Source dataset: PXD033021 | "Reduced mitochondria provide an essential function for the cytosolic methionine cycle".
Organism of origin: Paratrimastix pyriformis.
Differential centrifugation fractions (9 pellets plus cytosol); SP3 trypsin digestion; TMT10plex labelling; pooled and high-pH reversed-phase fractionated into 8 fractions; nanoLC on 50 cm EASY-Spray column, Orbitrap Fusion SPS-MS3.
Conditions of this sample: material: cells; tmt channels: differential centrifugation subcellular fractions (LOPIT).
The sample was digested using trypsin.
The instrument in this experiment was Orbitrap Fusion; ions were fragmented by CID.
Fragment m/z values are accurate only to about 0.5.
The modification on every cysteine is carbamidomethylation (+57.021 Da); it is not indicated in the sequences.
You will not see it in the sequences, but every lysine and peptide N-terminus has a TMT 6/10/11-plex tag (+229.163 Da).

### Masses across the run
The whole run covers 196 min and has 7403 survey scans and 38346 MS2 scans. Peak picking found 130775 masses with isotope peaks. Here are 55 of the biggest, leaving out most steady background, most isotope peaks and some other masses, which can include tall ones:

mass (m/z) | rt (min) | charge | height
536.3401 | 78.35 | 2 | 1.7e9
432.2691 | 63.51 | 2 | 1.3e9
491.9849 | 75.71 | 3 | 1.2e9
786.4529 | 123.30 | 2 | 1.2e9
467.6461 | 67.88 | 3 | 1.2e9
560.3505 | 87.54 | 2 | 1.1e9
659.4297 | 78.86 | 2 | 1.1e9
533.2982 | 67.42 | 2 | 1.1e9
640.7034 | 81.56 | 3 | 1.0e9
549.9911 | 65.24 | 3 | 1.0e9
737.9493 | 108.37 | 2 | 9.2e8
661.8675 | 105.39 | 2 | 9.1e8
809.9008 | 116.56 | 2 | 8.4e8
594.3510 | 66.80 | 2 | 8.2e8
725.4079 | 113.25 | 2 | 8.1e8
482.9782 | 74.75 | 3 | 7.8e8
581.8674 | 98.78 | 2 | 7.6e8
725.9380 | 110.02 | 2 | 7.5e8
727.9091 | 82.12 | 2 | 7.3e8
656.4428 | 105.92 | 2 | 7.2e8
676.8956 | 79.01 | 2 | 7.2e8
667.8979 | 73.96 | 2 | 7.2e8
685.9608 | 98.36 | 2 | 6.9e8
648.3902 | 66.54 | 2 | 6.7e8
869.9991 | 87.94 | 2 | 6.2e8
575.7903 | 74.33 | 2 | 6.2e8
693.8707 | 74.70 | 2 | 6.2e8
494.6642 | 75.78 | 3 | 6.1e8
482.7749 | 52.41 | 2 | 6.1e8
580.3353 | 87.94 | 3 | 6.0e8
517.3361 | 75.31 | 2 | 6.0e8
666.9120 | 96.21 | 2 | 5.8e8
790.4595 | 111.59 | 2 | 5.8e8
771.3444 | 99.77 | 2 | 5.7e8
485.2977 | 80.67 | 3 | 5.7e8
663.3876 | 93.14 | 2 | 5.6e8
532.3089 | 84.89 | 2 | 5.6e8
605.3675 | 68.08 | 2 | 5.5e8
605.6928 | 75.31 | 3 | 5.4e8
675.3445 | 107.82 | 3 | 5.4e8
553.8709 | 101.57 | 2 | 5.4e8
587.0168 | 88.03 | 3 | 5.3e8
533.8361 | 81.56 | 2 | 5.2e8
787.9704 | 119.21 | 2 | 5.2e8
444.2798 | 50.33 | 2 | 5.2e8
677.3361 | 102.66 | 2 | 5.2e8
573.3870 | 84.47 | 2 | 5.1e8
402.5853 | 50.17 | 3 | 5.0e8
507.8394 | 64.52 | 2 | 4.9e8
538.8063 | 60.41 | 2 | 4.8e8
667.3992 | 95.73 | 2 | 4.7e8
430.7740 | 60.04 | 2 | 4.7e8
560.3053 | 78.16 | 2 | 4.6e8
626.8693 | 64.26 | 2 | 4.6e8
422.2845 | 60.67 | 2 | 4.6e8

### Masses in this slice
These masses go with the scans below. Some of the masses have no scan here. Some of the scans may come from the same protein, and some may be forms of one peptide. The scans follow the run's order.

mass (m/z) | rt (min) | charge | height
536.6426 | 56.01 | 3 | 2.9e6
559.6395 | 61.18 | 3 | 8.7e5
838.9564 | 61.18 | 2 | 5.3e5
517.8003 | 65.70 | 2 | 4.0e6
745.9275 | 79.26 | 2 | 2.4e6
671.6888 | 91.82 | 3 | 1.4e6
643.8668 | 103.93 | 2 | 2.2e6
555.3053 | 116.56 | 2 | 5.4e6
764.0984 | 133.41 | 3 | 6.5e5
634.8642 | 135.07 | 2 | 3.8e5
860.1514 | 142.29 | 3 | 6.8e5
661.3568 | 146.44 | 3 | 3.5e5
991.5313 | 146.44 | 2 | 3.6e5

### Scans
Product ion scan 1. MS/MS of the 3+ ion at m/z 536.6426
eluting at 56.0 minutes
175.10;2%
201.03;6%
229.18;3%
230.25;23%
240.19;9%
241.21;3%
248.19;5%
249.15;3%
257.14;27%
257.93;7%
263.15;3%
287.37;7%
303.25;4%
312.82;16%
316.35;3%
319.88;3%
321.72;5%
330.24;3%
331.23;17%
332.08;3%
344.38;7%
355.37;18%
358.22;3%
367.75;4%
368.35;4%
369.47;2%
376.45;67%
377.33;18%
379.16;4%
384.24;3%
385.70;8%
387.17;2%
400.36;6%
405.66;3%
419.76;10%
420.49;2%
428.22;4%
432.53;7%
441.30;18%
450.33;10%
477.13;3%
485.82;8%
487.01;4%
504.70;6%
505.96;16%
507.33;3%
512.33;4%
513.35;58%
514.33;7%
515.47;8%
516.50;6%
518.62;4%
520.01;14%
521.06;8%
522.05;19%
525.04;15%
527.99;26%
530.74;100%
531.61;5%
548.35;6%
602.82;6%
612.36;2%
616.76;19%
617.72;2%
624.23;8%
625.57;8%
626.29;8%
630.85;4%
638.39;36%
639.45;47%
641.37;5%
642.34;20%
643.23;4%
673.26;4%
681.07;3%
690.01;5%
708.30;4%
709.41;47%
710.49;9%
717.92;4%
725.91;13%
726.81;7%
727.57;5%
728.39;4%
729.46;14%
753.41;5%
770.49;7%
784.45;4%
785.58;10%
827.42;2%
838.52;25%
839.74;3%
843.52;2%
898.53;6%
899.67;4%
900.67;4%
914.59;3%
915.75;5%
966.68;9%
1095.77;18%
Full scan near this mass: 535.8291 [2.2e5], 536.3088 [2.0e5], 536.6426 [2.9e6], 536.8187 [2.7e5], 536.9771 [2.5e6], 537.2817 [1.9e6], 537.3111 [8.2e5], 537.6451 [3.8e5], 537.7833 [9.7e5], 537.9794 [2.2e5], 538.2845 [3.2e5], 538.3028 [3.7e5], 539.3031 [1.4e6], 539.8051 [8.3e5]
Proposed peptides:
#1 TPPLAEQEHK, 99%
Ion assignments: 376.45 y1; 513.35 y2; 257.14 y2(2+); 642.34 y3; 770.49 y4; 450.33 y5(2+); 485.82 y6(2+); 639.45 y9(2+); 331.23 b1; 428.22 b2; 638.39 b4; 709.41 b5; 355.37 b5(2+); 838.52 b6; 419.76 b6(2+); 966.68 b7; 616.76 b9(2+); 753.41 y4-17; 441.30 y5-18(2+); 507.33 b3-18; 303.25 a1; 530.74 precursor-18(3+); 377.33 y1 M+1; 514.33 y2 M+1; 643.23 y3 M+1; 710.49 b5 M+1

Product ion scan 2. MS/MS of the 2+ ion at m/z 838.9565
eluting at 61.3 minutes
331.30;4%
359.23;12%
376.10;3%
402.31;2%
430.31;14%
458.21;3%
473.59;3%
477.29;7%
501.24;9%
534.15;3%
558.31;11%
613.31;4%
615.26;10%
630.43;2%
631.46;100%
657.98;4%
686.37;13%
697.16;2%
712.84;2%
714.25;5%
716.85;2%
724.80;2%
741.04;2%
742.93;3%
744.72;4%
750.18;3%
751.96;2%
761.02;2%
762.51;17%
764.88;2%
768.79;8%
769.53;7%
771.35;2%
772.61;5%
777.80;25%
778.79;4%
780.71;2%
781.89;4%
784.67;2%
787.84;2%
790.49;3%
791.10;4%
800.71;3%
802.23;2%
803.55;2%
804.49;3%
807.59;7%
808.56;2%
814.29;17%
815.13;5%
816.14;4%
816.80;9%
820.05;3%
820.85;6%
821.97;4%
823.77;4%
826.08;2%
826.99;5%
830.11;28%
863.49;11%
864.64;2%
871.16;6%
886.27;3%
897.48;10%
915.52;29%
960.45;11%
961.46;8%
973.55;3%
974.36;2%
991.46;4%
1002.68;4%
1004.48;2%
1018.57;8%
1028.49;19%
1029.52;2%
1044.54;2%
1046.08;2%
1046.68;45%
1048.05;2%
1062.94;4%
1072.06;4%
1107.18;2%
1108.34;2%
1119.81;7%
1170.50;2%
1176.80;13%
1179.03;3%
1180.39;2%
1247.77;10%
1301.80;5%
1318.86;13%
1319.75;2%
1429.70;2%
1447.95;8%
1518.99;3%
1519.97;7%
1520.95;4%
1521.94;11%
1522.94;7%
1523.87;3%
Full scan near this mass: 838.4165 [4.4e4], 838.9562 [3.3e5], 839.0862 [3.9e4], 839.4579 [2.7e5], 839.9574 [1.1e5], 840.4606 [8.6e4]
Proposed peptides:
#1 EAAGGAQTMPGTK, 99%
Ion assignments: 477.29 y2; 631.46 y4; 762.51 y5; 863.49 y6; 1176.80 y10; 1247.77 y11; 1318.86 y12; 359.23 b1; 430.31 b2; 501.24 b3; 558.31 b4; 615.26 b5; 686.37 b6; 915.52 b8; 1046.68 b9; 973.55 y7-18; 897.48 b8-18; 1028.49 b9-18; 331.30 a1; 402.31 a2; 1018.57 a9; 830.11 precursor-18(2+); 864.64 y6 M+1; 974.36 y7-18 M+1; 1319.75 y12 M+1

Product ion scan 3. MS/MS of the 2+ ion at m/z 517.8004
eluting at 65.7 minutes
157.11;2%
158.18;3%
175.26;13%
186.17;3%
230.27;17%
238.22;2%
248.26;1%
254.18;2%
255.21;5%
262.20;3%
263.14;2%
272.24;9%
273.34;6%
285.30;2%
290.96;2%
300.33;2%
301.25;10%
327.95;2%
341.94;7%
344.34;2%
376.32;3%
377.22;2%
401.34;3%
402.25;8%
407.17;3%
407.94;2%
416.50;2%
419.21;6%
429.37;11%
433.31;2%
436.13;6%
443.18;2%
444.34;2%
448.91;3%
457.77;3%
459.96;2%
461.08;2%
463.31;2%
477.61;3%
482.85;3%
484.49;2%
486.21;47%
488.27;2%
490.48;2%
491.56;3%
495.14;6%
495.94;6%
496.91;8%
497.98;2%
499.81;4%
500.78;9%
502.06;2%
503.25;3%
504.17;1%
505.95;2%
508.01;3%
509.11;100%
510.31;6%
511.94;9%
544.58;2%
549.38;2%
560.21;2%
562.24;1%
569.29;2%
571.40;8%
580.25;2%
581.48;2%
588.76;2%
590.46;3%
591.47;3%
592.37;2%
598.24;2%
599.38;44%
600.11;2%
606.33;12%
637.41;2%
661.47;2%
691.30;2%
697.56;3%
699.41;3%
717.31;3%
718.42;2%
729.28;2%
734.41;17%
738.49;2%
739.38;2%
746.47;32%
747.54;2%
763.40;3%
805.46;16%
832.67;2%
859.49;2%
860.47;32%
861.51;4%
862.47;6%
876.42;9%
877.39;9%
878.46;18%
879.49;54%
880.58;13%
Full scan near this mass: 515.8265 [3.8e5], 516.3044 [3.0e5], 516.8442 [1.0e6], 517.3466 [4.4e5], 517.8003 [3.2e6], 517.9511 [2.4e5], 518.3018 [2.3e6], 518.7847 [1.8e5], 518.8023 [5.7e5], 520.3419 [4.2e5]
Proposed peptides:
#1 AQGLFNR, 90%
Ion assignments: 175.26 y1; 606.33 y5; 734.41 y6; 301.25 b1; 429.37 b2; 486.21 b3; 599.38 b4; 746.47 b5; 860.47 b6; 158.18 y1-17; 272.24 y2-17; 419.21 y3-17; 401.34 a2; 571.40 a4; 509.11 precursor-18(2+); 747.54 b5 M+1; 861.51 b6 M+1

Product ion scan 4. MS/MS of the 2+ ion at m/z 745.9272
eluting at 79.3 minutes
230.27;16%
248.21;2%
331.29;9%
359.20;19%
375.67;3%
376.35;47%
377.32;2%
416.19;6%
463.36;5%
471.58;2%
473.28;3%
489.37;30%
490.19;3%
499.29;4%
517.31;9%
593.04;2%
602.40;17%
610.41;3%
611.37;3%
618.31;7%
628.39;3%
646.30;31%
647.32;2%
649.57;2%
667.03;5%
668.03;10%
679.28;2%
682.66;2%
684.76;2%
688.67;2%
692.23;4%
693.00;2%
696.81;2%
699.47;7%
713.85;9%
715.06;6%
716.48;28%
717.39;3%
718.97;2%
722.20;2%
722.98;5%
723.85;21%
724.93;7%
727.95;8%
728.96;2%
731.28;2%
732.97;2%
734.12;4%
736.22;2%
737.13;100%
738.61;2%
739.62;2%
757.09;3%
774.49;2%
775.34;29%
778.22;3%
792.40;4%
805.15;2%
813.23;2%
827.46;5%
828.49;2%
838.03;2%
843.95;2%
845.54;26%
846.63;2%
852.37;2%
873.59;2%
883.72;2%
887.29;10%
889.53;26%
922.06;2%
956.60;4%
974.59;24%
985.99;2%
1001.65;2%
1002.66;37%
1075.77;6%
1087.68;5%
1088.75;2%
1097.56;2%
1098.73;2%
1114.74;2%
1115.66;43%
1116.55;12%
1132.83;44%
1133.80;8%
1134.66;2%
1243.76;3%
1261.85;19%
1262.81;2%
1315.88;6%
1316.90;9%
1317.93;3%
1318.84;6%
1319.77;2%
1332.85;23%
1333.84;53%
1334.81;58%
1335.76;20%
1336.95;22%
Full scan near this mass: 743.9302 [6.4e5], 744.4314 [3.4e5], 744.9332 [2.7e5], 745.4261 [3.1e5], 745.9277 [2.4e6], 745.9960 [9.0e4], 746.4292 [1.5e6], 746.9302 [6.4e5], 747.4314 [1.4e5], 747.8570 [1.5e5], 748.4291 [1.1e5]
Proposed peptides:
#1 EGTEENLLK, 99%
Ion assignments: 376.35 y1; 489.37 y2; 602.40 y3; 716.48 y4; 845.54 y5; 974.59 y6; 1075.77 y7; 1132.83 y8; 359.20 b1; 416.19 b2; 517.31 b3; 646.30 b4; 775.34 b5; 889.53 b6; 1002.66 b7; 1115.66 b8; 699.47 y4-17; 827.46 y5-18; 956.60 y6-18; 499.29 b3-18; 628.39 b4-18; 331.29 a1; 618.31 a4; 1087.68 a8; 737.13 precursor-18(2+); 377.32 y1 M+1; 490.19 y2 M+1; 647.32 b4 M+1; 717.39 y4 M+1; 846.63 y5 M+1; 1116.55 b8 M+1; 1133.80 y8 M+1

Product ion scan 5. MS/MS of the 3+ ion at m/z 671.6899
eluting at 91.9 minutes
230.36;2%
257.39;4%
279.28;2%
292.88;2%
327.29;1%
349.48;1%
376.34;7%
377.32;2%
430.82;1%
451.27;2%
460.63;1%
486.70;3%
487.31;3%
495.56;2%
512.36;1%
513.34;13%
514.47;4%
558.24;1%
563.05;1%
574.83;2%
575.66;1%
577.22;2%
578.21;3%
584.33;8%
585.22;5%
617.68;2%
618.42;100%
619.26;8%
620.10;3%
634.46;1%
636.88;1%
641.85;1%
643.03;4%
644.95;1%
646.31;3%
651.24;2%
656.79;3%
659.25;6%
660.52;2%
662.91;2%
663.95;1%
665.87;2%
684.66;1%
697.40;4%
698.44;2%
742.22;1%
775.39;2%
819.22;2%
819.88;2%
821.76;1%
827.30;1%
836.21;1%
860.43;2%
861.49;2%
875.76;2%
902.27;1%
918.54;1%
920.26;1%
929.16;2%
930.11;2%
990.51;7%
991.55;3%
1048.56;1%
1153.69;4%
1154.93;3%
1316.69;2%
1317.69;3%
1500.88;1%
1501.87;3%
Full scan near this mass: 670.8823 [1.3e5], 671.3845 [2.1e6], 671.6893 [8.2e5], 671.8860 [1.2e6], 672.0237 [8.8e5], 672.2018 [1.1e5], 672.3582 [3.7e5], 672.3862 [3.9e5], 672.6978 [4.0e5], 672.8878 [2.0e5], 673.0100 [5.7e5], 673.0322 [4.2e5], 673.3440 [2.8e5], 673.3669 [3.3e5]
Proposed peptides:
#1 MIGDEGSAYYIAHK, 99%
Ion assignments: 376.34 y1; 513.34 y2; 584.33 y3; 292.88 y3(2+); 697.40 y4; 646.31 b4; 990.51 b8; 1153.69 b9; 577.22 b9(2+); 819.88 b13(2+); 486.70 b8-18(2+); 618.42 a4; 377.32 y1 M+1; 514.47 y2 M+1; 698.44 y4 M+1; 991.55 b8 M+1

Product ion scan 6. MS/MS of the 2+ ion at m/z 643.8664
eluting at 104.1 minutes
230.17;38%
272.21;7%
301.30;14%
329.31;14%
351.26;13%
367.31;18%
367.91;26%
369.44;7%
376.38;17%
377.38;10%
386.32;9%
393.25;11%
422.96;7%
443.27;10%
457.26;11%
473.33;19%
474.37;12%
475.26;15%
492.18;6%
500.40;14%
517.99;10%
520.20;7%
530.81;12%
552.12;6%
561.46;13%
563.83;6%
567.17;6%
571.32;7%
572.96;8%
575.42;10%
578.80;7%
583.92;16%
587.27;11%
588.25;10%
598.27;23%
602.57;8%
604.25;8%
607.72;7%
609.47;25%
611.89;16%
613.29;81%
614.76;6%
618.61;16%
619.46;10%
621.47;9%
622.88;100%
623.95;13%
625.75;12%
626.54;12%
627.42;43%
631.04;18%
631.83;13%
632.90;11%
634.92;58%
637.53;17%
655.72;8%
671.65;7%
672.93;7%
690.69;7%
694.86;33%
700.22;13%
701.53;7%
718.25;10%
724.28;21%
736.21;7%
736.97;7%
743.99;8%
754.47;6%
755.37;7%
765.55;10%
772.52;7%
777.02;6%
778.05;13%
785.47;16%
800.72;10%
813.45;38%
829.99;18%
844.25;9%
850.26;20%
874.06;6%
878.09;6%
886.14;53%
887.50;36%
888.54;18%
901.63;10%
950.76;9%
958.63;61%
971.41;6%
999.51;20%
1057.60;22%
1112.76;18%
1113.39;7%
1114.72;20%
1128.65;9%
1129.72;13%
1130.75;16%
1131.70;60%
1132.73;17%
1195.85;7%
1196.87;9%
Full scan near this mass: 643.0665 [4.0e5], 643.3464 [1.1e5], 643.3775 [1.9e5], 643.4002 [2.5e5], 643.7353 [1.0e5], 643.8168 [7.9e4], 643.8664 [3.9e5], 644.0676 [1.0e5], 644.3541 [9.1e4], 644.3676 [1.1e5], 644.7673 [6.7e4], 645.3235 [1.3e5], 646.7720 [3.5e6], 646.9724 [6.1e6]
Proposed peptides:
#1 VGGPCIWLR, 99%
Ion assignments: 587.27 y4; 422.96 y6(2+); 901.63 y7; 958.63 y8; 329.31 b1; 386.32 b2; 443.27 b3; 700.22 b5; 813.45 b6; 999.51 b7; 1112.76 b8; 301.30 a1; 634.92 precursor-18(2+)

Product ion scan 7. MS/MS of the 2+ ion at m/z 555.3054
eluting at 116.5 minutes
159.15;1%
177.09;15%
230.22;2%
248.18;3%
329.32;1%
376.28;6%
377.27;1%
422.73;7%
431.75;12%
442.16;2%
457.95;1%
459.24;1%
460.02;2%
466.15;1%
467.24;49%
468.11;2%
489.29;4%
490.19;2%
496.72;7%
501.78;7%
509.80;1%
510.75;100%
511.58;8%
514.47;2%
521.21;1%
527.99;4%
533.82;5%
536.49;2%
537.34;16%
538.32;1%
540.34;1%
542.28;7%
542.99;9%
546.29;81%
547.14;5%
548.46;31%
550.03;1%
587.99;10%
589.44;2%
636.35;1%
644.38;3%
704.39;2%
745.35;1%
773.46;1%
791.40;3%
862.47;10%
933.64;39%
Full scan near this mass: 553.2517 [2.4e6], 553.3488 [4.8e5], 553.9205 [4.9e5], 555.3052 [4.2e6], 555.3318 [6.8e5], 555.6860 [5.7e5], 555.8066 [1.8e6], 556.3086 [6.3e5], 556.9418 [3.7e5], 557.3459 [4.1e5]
Proposed peptides:
#1 VLFDSAASA, 98%
Ion assignments: 177.09 y2; 248.18 y3; 589.44 b3; 704.39 b4; 791.40 b5; 862.47 b6; 933.64 b7; 546.29 precursor-18(2+)

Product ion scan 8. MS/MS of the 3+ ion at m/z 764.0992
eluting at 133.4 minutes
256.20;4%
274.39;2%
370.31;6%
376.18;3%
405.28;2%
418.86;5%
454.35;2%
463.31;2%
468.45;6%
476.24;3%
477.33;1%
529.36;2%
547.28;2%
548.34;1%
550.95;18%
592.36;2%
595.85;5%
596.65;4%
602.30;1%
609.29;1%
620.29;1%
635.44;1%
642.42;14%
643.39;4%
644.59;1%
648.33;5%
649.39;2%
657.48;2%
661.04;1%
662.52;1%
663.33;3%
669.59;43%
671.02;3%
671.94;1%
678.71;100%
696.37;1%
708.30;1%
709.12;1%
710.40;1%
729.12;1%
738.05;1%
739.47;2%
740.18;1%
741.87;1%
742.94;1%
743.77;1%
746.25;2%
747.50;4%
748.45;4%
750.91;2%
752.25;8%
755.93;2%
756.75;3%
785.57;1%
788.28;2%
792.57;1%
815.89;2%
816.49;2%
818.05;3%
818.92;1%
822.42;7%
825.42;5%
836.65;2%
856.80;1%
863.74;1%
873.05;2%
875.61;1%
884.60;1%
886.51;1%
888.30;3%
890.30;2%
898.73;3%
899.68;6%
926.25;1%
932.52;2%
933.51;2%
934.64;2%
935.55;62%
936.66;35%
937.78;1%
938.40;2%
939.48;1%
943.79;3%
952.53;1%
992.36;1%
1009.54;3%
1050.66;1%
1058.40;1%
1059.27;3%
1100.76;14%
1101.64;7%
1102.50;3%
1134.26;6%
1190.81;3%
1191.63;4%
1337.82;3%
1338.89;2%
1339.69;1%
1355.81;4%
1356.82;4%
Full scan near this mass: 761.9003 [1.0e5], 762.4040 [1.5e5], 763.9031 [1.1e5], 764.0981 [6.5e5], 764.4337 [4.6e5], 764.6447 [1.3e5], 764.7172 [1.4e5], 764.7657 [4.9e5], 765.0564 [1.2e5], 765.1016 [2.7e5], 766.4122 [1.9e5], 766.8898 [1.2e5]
Proposed peptides:
#1 LADLPPVPGTPAGQVTAAMVR, 99%
Ion assignments: 405.28 y3; 476.24 y4; 547.28 y5; 648.33 y6; 747.50 y7; 1100.76 y11; 550.95 y11(2+); 1355.81 y14; 678.71 y14(2+); 642.42 b4; 836.65 b6; 935.55 b7; 1190.81 b10; 595.85 b10(2+); 943.79 b18(2+); 256.20 y2-18; 669.59 y14-18(2+); 671.02 b12-18(2+); 643.39 b4 M+1; 649.39 y6 M+1; 936.66 b7 M+1; 1101.64 y11 M+1; 1356.82 y14 M+1

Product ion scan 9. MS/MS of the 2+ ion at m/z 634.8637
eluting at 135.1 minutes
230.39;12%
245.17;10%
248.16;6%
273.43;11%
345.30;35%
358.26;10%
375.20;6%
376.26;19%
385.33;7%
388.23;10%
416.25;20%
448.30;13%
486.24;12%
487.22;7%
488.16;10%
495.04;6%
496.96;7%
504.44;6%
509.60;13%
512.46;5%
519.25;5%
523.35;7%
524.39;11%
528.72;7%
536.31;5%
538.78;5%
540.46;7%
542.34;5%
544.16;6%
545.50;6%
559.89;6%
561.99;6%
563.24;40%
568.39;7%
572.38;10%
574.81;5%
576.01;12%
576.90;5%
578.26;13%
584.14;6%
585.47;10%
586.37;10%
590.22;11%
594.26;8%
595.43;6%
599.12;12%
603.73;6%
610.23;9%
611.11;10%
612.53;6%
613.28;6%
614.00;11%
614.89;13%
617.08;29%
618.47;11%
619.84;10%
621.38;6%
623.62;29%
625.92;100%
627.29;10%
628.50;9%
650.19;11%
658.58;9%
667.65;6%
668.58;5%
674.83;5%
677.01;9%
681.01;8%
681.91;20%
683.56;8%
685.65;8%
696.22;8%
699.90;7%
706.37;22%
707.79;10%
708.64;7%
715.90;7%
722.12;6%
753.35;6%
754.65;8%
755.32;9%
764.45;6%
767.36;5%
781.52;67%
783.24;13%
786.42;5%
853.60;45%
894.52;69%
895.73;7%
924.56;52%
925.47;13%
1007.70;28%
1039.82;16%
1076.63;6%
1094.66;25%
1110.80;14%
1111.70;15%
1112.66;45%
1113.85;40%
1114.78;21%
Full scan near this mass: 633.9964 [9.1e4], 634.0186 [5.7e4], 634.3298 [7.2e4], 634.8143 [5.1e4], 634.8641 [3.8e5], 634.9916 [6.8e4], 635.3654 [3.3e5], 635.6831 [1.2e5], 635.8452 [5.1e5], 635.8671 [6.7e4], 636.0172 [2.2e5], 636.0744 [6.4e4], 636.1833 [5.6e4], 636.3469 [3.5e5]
Proposed peptides:
#1 DAFAFLLSR, 99%
Ion assignments: 375.20 y3; 706.37 y6; 853.60 y7; 924.56 y8; 345.30 b1; 416.25 b2; 563.24 b3; 781.52 b5; 894.52 b6; 1007.70 b7; 1094.66 b8; 358.26 y3-17; 1076.63 b8-18; 388.23 a2; 625.92 precursor-18(2+); 925.47 y8 M+1

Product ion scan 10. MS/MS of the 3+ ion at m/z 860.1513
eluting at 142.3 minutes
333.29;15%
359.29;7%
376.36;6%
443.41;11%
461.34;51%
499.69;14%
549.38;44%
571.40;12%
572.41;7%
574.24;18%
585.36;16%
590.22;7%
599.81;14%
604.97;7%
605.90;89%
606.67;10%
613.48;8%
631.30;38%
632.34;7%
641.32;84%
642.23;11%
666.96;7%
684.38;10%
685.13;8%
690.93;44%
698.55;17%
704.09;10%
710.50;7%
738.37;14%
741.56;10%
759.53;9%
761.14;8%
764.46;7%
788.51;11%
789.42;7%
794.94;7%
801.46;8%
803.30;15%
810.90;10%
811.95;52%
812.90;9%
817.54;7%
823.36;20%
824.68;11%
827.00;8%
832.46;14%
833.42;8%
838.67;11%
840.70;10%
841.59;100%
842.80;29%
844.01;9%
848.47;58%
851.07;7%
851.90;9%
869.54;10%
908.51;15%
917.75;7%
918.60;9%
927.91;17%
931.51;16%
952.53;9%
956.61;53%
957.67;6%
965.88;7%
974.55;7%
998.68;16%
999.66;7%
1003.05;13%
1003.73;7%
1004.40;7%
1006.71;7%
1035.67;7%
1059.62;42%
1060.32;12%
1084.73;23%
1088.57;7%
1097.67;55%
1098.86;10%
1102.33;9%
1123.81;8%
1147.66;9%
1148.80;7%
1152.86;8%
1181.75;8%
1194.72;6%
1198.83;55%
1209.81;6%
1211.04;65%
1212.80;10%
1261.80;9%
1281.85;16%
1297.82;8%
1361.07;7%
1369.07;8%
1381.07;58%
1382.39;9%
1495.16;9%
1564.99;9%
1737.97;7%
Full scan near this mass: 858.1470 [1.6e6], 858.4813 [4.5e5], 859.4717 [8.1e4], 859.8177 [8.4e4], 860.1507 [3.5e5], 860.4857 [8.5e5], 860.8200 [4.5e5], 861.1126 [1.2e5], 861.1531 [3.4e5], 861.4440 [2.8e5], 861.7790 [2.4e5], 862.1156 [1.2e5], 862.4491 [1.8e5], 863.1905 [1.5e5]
Proposed peptides:
#1 EILLNGEVIAVNQDPLGIQGTR, 99%
Ion assignments: 333.29 y3; 461.34 y4; 574.24 y5; 631.30 y6; 841.59 y8; 956.61 y9; 1084.73 y10; 1198.83 y11; 599.81 y11(2+); 1297.82 y12; 685.13 y13(2+); 741.56 y14(2+); 359.29 b1; 585.36 b3; 698.55 b4; 998.68 b7; 1097.67 b8; 549.38 b8(2+); 1211.04 b9; 605.90 b9(2+); 1281.85 b10; 1381.07 b11; 690.93 b11(2+); 811.95 b13(2+); 1737.97 b14; 974.55 b16(2+); 1003.05 b17(2+); 1059.62 b18(2+); 1123.81 b19(2+); 443.41 y4-18; 613.48 y6-18; 1181.75 y11-17; 803.30 b13-18(2+); 965.88 b16-18(2+); 869.54 b6 or b14(2+); 632.34 y6 M+1; 957.67 y9 M+1; 999.66 b7 M+1; 1098.86 b8 M+1

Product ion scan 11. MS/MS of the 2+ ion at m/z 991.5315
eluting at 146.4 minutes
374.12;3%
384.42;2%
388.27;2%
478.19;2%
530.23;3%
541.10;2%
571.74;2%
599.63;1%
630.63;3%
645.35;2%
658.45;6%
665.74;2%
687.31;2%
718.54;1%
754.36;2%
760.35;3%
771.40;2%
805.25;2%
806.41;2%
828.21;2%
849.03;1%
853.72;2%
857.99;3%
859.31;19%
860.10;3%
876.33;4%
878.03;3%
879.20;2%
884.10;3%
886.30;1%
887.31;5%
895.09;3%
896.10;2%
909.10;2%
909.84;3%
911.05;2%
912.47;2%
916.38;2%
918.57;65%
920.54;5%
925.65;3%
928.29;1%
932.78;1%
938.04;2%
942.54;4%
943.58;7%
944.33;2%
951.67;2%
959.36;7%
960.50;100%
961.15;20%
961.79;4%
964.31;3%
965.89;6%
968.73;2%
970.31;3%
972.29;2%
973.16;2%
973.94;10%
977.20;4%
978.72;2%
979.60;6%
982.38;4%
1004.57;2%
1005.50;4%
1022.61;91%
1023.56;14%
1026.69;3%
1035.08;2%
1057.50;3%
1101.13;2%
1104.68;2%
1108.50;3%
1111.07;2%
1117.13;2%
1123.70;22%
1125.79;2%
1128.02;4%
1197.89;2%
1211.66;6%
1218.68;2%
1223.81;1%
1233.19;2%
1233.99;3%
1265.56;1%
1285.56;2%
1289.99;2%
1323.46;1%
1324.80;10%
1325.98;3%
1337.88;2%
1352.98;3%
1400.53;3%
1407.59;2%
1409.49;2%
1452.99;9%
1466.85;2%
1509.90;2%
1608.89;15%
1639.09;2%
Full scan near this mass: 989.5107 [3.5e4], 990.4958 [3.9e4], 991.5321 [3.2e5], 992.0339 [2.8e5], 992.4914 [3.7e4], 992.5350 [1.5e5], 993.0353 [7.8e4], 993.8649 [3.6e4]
Proposed peptides:
#1 ASAWDVTPPGLQGVNIQ, 99%
Ion assignments: 374.12 y3; 530.23 y5; 658.45 y6; 925.65 y9; 1022.61 y10; 1123.70 y11; 1337.88 y13; 645.35 b4; 760.35 b5; 859.31 b6; 960.50 b7; 1057.50 b8; 1211.66 b10; 1324.80 b11; 1452.99 b12; 1608.89 b14; 1005.50 y10-17; 942.54 b7-18; 1023.56 y10 M+1; 1325.98 b11 M+1

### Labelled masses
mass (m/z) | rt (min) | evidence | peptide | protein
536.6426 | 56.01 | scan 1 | TPPLAEQEHK | Splicing factor U2AF 50 kDa subunit (A0ABQ8UD87)
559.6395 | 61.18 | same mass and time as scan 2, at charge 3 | EAAGGAQTMPGTK | Splicing factor U2AF 50 kDa subunit (A0ABQ8UD87)
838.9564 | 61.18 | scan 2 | EAAGGAQTMPGTK | Splicing factor U2AF 50 kDa subunit (A0ABQ8UD87)
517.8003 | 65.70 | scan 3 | AQGLFNR | GYF domain-containing protein (A0ABQ8ULS8)
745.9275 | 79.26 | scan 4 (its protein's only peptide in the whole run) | EGTEENLLK | IQ calmodulin-binding motif protein (A0ABQ8U7X8) (rests on one peptide)
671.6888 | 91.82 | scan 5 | MIGDEGSAYYIAHK | N-acetyl-D-glucosamine kinase (A0ABQ8UPH5)
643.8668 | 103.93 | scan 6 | VGGPCIWLR | GYF domain-containing protein (A0ABQ8ULS8)
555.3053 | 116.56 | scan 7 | VLFDSAASA | N-acetyl-D-glucosamine kinase (A0ABQ8UPH5)
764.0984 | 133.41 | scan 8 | LADLPPVPGTPAGQVTAAMVR | Alpha-galactosidase (A0ABQ8UT85)
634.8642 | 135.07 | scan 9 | DAFAFLLSR | F-box domain-containing protein (A0ABQ8UQK3)
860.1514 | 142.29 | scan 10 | EILLNGEVIAVNQDPLGIQGTR | Alpha-galactosidase (A0ABQ8UT85)
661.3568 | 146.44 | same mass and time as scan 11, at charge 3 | ASAWDVTPPGLQGVNIQ | Splicing factor U2AF 50 kDa subunit (A0ABQ8UD87)
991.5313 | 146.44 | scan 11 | ASAWDVTPPGLQGVNIQ | Splicing factor U2AF 50 kDa subunit (A0ABQ8UD87)

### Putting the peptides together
- Scans 1, 2 and 11: 3 peptides of Splicing factor U2AF 50 kDa subunit (PAPYR_10408, A0ABQ8UD87). These scans cover residues 197-213 and 625-647 of its 701 residues.
- Scans 3 and 6: 2 peptides of GYF domain-containing protein (PAPYR_3876, A0ABQ8ULS8). These scans cover residues 485-500 of its 534 residues.
- Scans 5 and 7: 2 peptides of N-acetyl-D-glucosamine kinase (PAPYR_3371, A0ABQ8UPH5). These scans cover residues 157-170 and 362-370 of its 370 residues.
- Scans 8 and 10: 2 peptides of Alpha-galactosidase (PAPYR_2335, A0ABQ8UT85). These scans cover residues 276-297 and 337-357 of its 403 residues.